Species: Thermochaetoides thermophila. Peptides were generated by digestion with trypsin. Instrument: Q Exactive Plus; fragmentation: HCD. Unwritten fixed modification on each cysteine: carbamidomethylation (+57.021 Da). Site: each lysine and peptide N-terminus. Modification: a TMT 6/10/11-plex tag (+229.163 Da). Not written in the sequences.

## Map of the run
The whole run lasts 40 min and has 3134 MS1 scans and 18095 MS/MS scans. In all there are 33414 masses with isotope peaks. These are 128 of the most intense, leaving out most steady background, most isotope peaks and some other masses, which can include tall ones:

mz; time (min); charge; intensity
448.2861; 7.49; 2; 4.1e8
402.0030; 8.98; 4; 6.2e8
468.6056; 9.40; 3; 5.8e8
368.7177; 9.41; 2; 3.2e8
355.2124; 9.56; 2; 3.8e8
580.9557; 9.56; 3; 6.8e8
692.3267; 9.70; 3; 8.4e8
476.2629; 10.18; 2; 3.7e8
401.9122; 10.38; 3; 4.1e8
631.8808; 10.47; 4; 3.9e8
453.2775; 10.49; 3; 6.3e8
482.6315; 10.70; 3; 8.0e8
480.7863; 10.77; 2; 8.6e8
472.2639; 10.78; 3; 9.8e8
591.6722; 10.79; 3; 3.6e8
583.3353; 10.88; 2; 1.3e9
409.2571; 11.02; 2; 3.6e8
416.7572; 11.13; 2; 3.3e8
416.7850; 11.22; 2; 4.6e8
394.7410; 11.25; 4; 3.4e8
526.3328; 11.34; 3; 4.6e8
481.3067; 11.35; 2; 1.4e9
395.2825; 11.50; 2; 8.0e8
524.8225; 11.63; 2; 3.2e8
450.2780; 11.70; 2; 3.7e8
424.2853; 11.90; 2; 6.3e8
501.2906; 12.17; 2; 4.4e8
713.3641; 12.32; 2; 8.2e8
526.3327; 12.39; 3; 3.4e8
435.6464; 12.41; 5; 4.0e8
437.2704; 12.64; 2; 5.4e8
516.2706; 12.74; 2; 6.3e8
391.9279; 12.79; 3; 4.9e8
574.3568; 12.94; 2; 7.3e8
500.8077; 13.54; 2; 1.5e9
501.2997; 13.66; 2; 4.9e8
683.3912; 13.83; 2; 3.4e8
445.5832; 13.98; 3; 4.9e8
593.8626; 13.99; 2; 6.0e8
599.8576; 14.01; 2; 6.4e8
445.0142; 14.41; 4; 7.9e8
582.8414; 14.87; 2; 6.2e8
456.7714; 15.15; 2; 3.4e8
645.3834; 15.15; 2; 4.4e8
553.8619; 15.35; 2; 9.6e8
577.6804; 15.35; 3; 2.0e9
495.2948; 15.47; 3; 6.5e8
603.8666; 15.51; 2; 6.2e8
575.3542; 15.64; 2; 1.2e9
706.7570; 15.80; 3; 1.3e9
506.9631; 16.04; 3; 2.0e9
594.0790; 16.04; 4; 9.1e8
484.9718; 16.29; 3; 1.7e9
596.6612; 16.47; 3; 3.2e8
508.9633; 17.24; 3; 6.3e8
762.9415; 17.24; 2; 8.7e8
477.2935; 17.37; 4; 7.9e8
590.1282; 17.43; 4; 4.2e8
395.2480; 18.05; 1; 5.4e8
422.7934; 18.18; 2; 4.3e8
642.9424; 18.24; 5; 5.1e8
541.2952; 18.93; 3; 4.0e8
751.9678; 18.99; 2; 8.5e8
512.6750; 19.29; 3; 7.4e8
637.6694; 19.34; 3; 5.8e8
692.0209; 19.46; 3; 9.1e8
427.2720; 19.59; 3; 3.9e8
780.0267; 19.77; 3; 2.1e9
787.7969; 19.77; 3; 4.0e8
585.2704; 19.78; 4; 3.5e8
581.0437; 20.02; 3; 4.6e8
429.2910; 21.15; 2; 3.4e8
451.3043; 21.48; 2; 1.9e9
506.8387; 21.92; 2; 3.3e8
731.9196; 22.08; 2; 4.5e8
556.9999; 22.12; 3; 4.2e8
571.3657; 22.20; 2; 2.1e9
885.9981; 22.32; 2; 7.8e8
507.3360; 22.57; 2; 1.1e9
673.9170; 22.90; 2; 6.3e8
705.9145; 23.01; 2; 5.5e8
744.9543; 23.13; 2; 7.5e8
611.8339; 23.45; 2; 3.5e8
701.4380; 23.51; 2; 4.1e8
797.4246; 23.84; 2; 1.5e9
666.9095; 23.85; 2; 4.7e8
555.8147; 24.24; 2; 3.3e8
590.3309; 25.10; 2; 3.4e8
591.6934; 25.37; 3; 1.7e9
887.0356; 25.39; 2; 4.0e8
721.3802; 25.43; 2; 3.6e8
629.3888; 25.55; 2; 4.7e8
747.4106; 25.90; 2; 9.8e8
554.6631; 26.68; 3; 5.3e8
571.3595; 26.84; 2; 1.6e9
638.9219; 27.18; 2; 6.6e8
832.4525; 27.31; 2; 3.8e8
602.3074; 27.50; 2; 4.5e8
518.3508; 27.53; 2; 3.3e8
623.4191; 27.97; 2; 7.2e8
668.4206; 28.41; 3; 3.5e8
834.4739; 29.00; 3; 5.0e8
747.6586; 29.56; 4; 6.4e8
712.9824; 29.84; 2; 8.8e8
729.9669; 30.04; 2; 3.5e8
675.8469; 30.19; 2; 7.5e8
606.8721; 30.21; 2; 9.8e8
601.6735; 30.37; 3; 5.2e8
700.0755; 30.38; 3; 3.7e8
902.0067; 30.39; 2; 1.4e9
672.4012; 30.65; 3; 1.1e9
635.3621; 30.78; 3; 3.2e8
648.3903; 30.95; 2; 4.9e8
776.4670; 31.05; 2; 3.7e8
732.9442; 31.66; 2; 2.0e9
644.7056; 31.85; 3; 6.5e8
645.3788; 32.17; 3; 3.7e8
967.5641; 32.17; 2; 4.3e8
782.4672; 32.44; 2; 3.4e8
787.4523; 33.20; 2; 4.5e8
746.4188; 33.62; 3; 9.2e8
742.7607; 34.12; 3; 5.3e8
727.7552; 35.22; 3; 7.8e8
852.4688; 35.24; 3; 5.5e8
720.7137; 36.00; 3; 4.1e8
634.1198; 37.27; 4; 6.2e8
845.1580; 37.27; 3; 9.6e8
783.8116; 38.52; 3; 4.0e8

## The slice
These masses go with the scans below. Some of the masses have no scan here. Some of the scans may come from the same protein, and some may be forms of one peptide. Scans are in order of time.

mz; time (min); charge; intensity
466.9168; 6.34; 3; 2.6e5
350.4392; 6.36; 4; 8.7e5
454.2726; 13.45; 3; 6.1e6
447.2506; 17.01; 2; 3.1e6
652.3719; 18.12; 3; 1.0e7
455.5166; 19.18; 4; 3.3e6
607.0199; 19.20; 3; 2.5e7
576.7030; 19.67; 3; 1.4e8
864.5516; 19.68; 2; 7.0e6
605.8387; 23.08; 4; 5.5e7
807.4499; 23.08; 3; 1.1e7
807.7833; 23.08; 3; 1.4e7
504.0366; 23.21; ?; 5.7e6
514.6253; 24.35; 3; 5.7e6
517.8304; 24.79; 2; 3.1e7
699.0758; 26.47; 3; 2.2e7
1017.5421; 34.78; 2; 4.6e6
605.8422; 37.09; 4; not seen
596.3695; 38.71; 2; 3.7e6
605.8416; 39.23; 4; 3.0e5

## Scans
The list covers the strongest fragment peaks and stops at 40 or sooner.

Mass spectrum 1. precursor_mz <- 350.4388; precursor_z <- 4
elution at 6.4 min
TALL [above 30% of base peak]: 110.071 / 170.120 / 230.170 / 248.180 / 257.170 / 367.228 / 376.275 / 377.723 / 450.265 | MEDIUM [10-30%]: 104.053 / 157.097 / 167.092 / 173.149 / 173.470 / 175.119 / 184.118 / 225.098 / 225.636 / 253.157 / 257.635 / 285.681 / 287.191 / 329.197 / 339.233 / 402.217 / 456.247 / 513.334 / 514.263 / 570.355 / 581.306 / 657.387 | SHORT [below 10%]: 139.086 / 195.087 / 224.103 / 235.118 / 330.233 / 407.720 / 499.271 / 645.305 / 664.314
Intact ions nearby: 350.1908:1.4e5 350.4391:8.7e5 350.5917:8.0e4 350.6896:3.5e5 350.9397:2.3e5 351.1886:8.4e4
Peptide call: HM[Oxidation]MPSGHK [firm]
Ions assigned: 104.05 -> imm M; 110.07 -> imm H; 167.09 -> int(GH-CO); 184.12 -> b1++; 195.09 -> int(GH); 230.17 -> tag ion; 257.17 -> y2++; 257.64 -> b2++; 285.68 -> y3++; 329.20 -> y4++; 339.23 -> a1; 367.23 -> b1; 376.28 -> y1; 377.72 -> y5++; 450.27 -> b2-CH4SO; 513.33 -> y2; 514.26 -> b2; 570.36 -> y3; 581.31 -> b3-CH4SO; 645.31 -> b3; 657.39 -> y4

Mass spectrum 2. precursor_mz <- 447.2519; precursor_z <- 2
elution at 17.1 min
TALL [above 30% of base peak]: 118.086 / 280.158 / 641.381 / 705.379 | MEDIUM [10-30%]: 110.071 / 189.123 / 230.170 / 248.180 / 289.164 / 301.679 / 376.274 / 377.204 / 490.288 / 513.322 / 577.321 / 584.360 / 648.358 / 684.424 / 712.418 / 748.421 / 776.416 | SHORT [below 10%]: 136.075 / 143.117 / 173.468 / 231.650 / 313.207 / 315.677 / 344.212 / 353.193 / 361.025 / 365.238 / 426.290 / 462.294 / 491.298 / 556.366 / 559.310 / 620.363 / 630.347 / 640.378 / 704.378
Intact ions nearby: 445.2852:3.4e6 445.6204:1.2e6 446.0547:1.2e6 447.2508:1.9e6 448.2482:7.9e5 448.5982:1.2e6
Peptide call: M[Oxidation]ISAGAV [firm]
Ions assigned: 118.09 -> y1; 189.12 -> y2; 230.17 -> tag ion; 377.20 -> b1; 426.29 -> b2-CH4SO; 462.29 -> a2; 490.29 -> b2; 513.32 -> b3-CH4SO; 559.31 -> b3-H2O; 577.32 -> b3; 584.36 -> b4-CH4SO; 620.36 -> a4; 630.35 -> b4-H2O; 641.38 -> b5-CH4SO; 648.36 -> b4; 705.38 -> b5; 712.42 -> b6-CH4SO; 748.42 -> a6; 776.42 -> b6

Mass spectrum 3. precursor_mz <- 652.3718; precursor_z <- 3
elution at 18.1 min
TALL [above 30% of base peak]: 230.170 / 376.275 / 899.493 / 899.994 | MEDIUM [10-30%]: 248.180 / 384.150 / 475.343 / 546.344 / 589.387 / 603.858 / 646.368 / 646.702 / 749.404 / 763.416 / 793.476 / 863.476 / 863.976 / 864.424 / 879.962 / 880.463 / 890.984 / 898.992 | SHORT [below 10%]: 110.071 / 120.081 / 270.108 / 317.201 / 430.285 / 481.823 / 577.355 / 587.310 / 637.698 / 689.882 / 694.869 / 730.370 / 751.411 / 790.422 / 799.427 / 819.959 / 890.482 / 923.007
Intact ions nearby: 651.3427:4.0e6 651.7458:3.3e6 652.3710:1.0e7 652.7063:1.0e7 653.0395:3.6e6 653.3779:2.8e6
Peptide call: SIFGDDEQTKK [firm]
Ions assigned: 120.08 -> imm F; 230.17 -> tag ion; 317.20 -> b1; 376.28 -> y1; 430.29 -> b2; 481.82 -> y4++; 546.34 -> y5++; 577.36 -> b3; 603.86 -> y6++; 646.37 -> prec-H2O+++; 646.70 -> prec-NH3+++; 689.88 -> y8++; 749.40 -> b5; 763.42 -> y9++; 790.42 -> b10++; 819.96 -> y10++; 864.42 -> b6

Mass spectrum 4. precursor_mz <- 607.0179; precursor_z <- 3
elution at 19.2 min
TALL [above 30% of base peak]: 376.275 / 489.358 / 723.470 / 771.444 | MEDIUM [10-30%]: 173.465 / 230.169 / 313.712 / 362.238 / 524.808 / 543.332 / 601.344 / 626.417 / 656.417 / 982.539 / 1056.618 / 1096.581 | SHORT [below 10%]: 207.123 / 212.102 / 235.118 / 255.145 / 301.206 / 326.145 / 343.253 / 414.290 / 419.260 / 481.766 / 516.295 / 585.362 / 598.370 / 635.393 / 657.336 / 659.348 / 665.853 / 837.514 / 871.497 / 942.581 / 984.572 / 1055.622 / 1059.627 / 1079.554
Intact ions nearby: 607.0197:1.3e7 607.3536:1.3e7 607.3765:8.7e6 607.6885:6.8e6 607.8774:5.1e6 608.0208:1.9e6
Peptide call: ALELDPNNPHIK [firm]
Ions assigned: 207.12 -> int(PH-CO); 212.10 -> int(PN); 230.17 -> tag ion; 235.12 -> int(PH); 301.21 -> b1; 313.71 -> y3++; 326.15 -> int(PNN); 362.24 -> y4++; 376.28 -> y1; 414.29 -> b2; 419.26 -> y5++; 489.36 -> y2; 516.30 -> y7-NH3++; 524.81 -> y7++; 543.33 -> b3; 601.34 -> prec-NH3+++; 626.42 -> y3; 656.42 -> b4; 657.34 -> b10-NH3++; 665.85 -> b10++; 723.47 -> y4; 771.44 -> b5; 837.51 -> y5; 982.54 -> b7; 1079.55 -> b8-NH3; 1096.58 -> b8

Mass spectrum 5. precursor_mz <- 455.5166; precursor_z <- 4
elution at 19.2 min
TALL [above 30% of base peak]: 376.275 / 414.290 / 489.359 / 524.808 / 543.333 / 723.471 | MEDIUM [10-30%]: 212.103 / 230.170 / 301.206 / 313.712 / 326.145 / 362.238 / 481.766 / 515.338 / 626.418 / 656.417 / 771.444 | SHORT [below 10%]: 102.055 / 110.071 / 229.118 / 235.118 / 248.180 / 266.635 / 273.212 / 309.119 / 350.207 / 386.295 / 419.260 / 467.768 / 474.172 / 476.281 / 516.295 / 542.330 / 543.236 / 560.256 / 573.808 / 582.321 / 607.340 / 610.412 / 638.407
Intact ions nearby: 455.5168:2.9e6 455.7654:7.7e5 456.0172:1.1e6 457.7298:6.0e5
The same neutral mass as scan 4, at another charge and at about the same time. The peaks in common include that scan's y1, y2, y3, y3++, y4, y4++, y5++ and y7++.
Peptide call: ALELDPNNPHIK [firm]
Ions assigned: 102.06 -> imm E; 110.07 -> imm H; 212.10 -> int(PN); 229.12 -> int(LD); 230.17 -> tag ion; 235.12 -> int(PH); 273.21 -> a1; 301.21 -> b1; 313.71 -> y3++; 326.15 -> int(PNN); 350.21 -> y7+++; 362.24 -> y4++; 376.28 -> y1; 386.30 -> a2; 414.29 -> b2; 419.26 -> y5++; 467.77 -> y6-NH3++; 476.28 -> y6++; 489.36 -> y2; 515.34 -> a3; 516.30 -> y7-NH3++; 524.81 -> y7++; 543.33 -> b3; 560.26 -> int(PNNPH); 573.81 -> y8-NH3++; 582.32 -> y8++; 626.42 -> y3; 638.41 -> b4-H2O; 656.42 -> b4; 723.47 -> y4; 771.44 -> b5

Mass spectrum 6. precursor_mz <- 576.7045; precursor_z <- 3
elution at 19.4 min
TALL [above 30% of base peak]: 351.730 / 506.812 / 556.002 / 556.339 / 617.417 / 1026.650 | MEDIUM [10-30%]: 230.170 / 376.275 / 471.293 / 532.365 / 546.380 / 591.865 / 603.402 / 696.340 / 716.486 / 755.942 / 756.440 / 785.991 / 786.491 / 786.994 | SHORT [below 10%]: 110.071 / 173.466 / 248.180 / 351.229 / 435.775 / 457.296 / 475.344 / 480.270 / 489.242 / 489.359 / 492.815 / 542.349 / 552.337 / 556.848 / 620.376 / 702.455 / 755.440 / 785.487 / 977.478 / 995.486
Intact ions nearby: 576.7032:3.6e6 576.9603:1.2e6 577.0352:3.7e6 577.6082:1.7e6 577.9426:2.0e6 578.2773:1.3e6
Peptide call: KDPAAAVAGLK [firm]
Ions assigned: 230.17 -> tag ion; 351.73 -> b2++; 376.28 -> y1; 435.78 -> b4++; 471.29 -> b5++; 489.36 -> y2; 506.81 -> b6++; 546.38 -> y3; 591.87 -> b8++; 617.42 -> y4; 620.38 -> b9++; 702.46 -> b2; 716.49 -> y5; 1026.65 -> y9

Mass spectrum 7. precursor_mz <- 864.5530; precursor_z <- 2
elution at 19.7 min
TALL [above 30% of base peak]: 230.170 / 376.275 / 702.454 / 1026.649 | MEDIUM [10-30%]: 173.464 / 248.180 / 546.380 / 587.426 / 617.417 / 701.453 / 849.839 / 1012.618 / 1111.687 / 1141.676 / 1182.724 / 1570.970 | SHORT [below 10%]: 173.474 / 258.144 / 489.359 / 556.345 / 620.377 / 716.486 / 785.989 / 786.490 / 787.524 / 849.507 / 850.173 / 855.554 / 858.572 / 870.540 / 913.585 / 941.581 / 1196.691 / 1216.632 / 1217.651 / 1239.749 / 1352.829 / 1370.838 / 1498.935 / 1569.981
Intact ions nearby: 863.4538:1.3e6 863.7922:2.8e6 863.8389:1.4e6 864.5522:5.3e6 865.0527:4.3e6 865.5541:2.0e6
Same neutral mass as scan 6, in a different charge state and at about the same time. Shared peaks include scan 6's b2, b9++, y1, y2, y3, y4, y5 and y9.
Peptide call: KDPAAAVAGLK [firm]
Ions assigned: 230.17 -> tag ion; 376.28 -> y1; 489.36 -> y2; 546.38 -> y3; 556.35 -> b7++; 587.43 -> b1; 617.42 -> y4; 620.38 -> b9++; 702.45 -> b2; 716.49 -> y5; 787.52 -> y6; 855.55 -> prec-H2O++; 870.54 -> b4; 913.59 -> a5; 941.58 -> b5; 1012.62 -> b6; 1026.65 -> y9; 1111.69 -> b7; 1141.68 -> y10; 1182.72 -> b8; 1239.75 -> b9; 1352.83 -> b10

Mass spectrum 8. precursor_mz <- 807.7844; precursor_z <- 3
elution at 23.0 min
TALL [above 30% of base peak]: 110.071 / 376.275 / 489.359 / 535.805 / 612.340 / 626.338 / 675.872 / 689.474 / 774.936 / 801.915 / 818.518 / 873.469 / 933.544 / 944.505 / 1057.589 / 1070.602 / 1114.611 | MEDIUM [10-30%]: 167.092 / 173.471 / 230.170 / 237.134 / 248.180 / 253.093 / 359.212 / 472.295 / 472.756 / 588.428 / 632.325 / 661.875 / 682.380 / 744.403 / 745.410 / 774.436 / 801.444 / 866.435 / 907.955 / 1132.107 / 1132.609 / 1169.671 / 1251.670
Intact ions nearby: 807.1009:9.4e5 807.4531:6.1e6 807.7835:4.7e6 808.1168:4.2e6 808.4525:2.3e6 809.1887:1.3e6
Peptide call: EICLQALGHVHDETVIK picked at isotope +1 [firm]
Ions assigned: 110.07 -> imm H; 230.17 -> tag ion; 237.13 -> int(HV); 253.09 -> int(HD); 359.21 -> b1; 376.28 -> y1; 472.30 -> b2; 489.36 -> y2; 535.81 -> y7++; 588.43 -> y3; 626.34 -> b9++; 632.33 -> b3; 675.87 -> b10++; 682.38 -> y10++; 689.47 -> y4; 744.40 -> b11++; 745.41 -> b4; 774.44 -> y12++; 774.94 -> y12++ 13C; 801.44 -> prec-H2O+++; 801.92 -> b12++; 818.52 -> y5; 866.44 -> b13++; 873.47 -> b5; 907.96 -> b14-H2O++; 933.54 -> y6; 944.51 -> b6; 1057.59 -> b7; 1070.60 -> y7; 1114.61 -> b8; 1169.67 -> y8; 1251.67 -> b9

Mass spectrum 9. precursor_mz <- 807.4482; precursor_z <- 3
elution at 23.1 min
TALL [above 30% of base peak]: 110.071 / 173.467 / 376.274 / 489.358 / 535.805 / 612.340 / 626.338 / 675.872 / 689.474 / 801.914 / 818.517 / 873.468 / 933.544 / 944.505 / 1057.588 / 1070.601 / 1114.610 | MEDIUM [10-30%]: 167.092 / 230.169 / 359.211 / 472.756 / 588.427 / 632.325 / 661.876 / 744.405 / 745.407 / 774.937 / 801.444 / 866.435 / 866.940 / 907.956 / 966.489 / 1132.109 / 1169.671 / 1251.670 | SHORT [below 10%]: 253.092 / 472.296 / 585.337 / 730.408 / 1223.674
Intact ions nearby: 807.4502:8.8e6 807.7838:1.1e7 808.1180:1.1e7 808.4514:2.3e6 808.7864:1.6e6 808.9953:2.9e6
Peptide call: EICLQALGHVHDETVIK [firm]
Ions assigned: 110.07 -> imm H; 230.17 -> tag ion; 253.09 -> int(HD); 359.21 -> b1; 376.27 -> y1; 472.30 -> b2; 489.36 -> y2; 535.81 -> y7++; 585.34 -> y8++; 588.43 -> y3; 626.34 -> b9++; 632.33 -> b3; 675.87 -> b10++; 689.47 -> y4; 730.41 -> y11-NH3++; 744.41 -> b11++; 745.41 -> b4; 801.44 -> prec-H2O+++; 801.91 -> b12++; 818.52 -> y5; 866.44 -> b13++; 866.94 -> b13++ 13C; 873.47 -> b5; 907.96 -> b14-H2O++; 933.54 -> y6; 944.51 -> b6; 966.49 -> b15++; 1057.59 -> b7; 1070.60 -> y7; 1114.61 -> b8; 1169.67 -> y8; 1223.67 -> a9; 1251.67 -> b9

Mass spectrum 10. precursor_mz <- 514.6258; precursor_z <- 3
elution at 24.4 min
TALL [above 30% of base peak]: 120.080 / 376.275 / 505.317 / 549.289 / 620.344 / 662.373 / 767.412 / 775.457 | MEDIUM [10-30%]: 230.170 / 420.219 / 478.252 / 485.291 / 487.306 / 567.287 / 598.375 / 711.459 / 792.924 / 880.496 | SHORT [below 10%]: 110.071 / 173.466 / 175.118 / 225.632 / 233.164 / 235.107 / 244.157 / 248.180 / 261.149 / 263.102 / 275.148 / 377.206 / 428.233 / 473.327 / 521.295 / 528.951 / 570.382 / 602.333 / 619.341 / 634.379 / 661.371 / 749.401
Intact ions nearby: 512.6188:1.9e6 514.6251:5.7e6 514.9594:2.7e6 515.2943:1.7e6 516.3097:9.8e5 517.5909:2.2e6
Peptide call: M[Oxidation]TAILFDEK [firm]
Ions assigned: 120.08 -> imm F; 230.17 -> tag ion; 235.11 -> int(FD-CO); 244.16 -> y2-H2O++; 263.10 -> int(FD); 376.28 -> y1; 377.21 -> b1; 478.25 -> b2; 485.29 -> b3-CH4SO; 487.31 -> y2-H2O; 505.32 -> y2; 521.30 -> a3; 549.29 -> b3; 598.38 -> b4-CH4SO; 602.33 -> y3-H2O; 620.34 -> y3; 634.38 -> a4; 662.37 -> b4; 711.46 -> b5-CH4SO; 749.40 -> y4-H2O; 767.41 -> y4; 775.46 -> b5; 880.50 -> y5

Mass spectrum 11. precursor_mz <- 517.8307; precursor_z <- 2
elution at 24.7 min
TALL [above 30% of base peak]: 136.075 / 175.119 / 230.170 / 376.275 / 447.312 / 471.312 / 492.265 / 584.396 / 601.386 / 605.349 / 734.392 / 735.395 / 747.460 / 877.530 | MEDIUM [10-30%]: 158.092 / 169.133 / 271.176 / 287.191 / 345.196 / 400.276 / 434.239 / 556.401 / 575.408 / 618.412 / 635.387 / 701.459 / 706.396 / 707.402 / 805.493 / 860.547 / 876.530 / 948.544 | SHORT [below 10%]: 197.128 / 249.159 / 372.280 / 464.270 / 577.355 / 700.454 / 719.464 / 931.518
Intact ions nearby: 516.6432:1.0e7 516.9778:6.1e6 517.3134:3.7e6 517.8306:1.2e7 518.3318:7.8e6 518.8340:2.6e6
Peptide call: GIAIYLR [firm]
Ions assigned: 136.08 -> imm Y; 158.09 -> y1-NH3; 175.12 -> y1; 230.17 -> tag ion; 271.18 -> y2-NH3; 287.19 -> b1; 372.28 -> a2; 400.28 -> b2; 434.24 -> y3-NH3; 471.31 -> b3; 556.40 -> a4; 584.40 -> b4; 635.39 -> y5; 719.46 -> a5; 747.46 -> b5; 860.55 -> b6

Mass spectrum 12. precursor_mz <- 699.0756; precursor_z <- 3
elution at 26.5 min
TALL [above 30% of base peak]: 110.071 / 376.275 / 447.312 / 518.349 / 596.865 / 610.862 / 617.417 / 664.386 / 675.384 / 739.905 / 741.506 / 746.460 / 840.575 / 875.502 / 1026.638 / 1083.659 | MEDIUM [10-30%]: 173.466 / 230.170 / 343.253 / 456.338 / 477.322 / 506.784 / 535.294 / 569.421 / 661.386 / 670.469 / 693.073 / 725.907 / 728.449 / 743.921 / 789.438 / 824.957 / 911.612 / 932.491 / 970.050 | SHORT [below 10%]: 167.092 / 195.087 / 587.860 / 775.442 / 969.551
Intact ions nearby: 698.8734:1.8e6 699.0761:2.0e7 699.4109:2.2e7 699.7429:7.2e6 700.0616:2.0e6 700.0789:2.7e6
Peptide call: LLLTAVAN[Deamidated]GHEEVAAK [firm]
Ions assigned: 110.07 -> imm H; 167.09 -> int(GH-CO); 195.09 -> int(GH); 230.17 -> tag ion; 343.25 -> b1; 376.28 -> y1; 447.31 -> y2; 456.34 -> b2; 506.78 -> y7++; 518.35 -> y3; 535.29 -> y8++; 569.42 -> b3; 610.86 -> b10++; 617.42 -> y4; 670.47 -> b4; 675.38 -> b11++; 693.07 -> prec-H2O+++; 728.45 -> y5-H2O; 739.91 -> b12++; 741.51 -> b5; 746.46 -> y5; 789.44 -> b13++; 824.96 -> b14++; 840.58 -> b6; 875.50 -> y6; 911.61 -> b7; 1026.64 -> b8; 1083.66 -> b9

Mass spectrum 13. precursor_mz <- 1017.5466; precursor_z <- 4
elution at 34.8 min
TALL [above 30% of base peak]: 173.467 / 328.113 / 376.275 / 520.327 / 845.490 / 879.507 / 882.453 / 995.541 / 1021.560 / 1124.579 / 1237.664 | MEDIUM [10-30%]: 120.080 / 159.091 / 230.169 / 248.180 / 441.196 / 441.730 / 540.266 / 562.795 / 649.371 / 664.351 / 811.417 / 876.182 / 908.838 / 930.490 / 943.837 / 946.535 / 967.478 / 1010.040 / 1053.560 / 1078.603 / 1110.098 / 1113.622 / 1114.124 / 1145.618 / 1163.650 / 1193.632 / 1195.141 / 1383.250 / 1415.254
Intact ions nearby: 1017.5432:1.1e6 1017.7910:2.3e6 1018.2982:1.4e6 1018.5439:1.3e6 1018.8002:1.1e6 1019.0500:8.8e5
Peptide call: ATFDFAIEIPDDLVALSNM[Oxidation]PVKEETPVEGSK picked at isotope +1 [firm]
Ions assigned: 120.08 -> imm F; 230.17 -> tag ion; 328.11 -> int(PDD); 376.28 -> y1; 441.20 -> int(IPDD); 520.33 -> y3; 540.27 -> int(PDDLV); 649.37 -> y4; 664.35 -> b4; 811.42 -> b5; 845.49 -> y6; 879.51 -> y12++; 882.45 -> b6; 943.84 -> y22+++; 946.54 -> y7; 995.54 -> b7; 1010.04 -> y14++; 1021.56 -> y15-CH4SO++; 1053.56 -> y15++; 1110.10 -> y16++; 1113.62 -> y17-CH4SO++; 1114.12 -> y17-CH4SO++ 13C; 1124.58 -> b8; 1145.62 -> y17++; 1237.66 -> b9; 1383.25 -> y22-CH4SO++; 1415.25 -> y22++

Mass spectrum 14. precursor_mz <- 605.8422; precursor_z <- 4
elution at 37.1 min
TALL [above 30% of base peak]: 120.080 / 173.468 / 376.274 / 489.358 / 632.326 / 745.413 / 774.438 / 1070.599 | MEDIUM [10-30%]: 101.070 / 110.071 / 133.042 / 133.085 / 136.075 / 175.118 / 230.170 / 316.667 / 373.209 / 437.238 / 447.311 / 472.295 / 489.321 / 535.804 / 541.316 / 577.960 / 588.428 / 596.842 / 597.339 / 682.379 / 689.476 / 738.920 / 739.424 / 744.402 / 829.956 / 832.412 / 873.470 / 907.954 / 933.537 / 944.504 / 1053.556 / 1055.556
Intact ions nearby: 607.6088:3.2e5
Same neutral mass as scan 9, in a different charge state, but 14 min later. Shared peaks include scan 9's b11++, y1, y2, y3, y4, y6, y7 and y7++.
Peptide call: EICLQALGHVHDETVIK [good]
Ions assigned: 101.07 -> imm Q; 110.07 -> imm H; 133.04 -> imm C(cam); 230.17 -> tag ion; 376.27 -> y1; 472.30 -> b2; 489.36 -> y2; 535.80 -> y7++; 577.96 -> b13+++; 588.43 -> y3; 632.33 -> b3; 682.38 -> y10++; 689.48 -> y4; 738.92 -> y11++; 739.42 -> y11++ 13C; 744.40 -> b11++; 745.41 -> b4; 774.44 -> y12++; 829.96 -> y13-NH3++; 873.47 -> b5; 907.95 -> b14-H2O++; 933.54 -> y6; 944.50 -> b6; 1070.60 -> y7

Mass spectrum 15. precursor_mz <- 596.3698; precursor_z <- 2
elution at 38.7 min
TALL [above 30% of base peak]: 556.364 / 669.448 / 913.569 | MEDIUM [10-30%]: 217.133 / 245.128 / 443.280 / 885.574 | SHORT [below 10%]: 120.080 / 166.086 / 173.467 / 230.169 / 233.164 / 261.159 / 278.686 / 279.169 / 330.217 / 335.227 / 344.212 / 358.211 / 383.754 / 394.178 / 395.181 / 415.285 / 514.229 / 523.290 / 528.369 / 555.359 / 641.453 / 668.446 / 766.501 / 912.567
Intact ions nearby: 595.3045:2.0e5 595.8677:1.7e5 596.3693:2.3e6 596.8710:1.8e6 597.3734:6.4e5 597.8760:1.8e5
Peptide call: NVLLPFLF [firm]
Ions assigned: 120.08 -> imm F; 166.09 -> y1; 217.13 -> int(PF-CO); 230.17 -> tag ion; 245.13 -> int(PF); 261.16 -> y2-H2O; 279.17 -> y2; 344.21 -> b1; 358.21 -> int(LPF); 415.29 -> a2; 443.28 -> b2; 523.29 -> y4; 528.37 -> a3; 556.36 -> b3; 641.45 -> a4; 669.45 -> b4; 766.50 -> b5; 885.57 -> a6; 913.57 -> b6

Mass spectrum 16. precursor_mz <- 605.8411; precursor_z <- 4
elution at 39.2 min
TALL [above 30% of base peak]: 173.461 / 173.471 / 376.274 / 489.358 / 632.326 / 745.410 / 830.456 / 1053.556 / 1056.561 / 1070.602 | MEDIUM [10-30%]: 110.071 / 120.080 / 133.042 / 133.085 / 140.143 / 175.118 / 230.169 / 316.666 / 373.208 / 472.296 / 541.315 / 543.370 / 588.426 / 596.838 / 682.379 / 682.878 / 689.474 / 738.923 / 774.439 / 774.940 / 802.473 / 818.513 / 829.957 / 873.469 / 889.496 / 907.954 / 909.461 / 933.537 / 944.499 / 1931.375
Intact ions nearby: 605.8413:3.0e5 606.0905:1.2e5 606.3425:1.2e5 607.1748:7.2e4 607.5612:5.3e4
Same precursor as scan 14, but 2 min later. The peaks in common include that scan's y2, y3, y4, y6, y7, y10++, y11++ and y12++.
Peptide call: EICLQALGHVHDETVIK [firm]
Ions assigned: 110.07 -> imm H; 133.04 -> imm C(cam); 230.17 -> tag ion; 376.27 -> y1; 472.30 -> b2; 489.36 -> y2; 588.43 -> y3; 632.33 -> b3; 682.38 -> y10++; 682.88 -> y10++ 13C; 689.47 -> y4; 738.92 -> y11++; 745.41 -> b4; 774.44 -> y12++; 774.94 -> y12++ 13C; 818.51 -> y5; 829.96 -> y13-NH3++; 830.46 -> y13-NH3++ 13C; 873.47 -> b5; 907.95 -> b14-H2O++; 933.54 -> y6; 944.50 -> b6; 1070.60 -> y7

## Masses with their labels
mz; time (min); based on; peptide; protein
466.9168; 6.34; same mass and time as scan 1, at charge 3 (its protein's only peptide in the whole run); HM[Oxidation]MPSGHK; 60S ribosomal protein L32-like protein (G0S6V4) (rests on one peptide)
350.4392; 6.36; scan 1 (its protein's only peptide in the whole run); HM[Oxidation]MPSGHK; 60S ribosomal protein L32-like protein (G0S6V4) (rests on one peptide)
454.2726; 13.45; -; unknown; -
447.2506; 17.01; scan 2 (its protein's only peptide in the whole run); M[Oxidation]ISAGAV; Putative ABC transporter protein (G0SH54) (rests on one peptide)
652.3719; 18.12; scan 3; SIFGDDEQTKK; Aminopeptidase (G0S3C8)
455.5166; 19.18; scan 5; ALELDPNNPHIK; Uncharacterized protein (G0RXW2)
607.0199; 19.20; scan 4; ALELDPNNPHIK; Uncharacterized protein (G0RXW2)
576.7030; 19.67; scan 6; KDPAAAVAGLK; Aminopeptidase (G0S3C8)
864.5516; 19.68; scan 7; KDPAAAVAGLK; Aminopeptidase (G0S3C8)
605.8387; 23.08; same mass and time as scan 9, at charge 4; EICLQALGHVHDETVIK; Aminopeptidase (G0S3C8)
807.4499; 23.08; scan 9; EICLQALGHVHDETVIK; Aminopeptidase (G0S3C8)
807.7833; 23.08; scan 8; EICLQALGHVHDETVIK picked at isotope +1; Aminopeptidase (G0S3C8)
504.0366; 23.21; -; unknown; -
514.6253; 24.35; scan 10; M[Oxidation]TAILFDEK; Aminopeptidase (G0S3C8)
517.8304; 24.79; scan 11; GIAIYLR; Aminopeptidase (G0S3C8)
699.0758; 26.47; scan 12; LLLTAVAN[Deamidated]GHEEVAAK; Aminopeptidase (G0S3C8)
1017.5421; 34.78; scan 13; ATFDFAIEIPDDLVALSNM[Oxidation]PVKEETPVEGSK picked at isotope +1; Aminopeptidase (G0S3C8)
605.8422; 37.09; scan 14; EICLQALGHVHDETVIK; Aminopeptidase (G0S3C8)
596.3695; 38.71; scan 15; NVLLPFLF; Aminopeptidase (G0S3C8)
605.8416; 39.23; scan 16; EICLQALGHVHDETVIK; Aminopeptidase (G0S3C8)

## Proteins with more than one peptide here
- Scans 3, 6, 7, 8, 9, 10, 11, 12, 13, 14, 15 and 16: 8 peptides of Aminopeptidase (CTHT_0020550, G0S3C8, Chaetomium thermophilum). These scans cover residues 161-191, 294-302, 426-432, 621-631, 667-682, 714-724 and 737-761 of its 884 residues.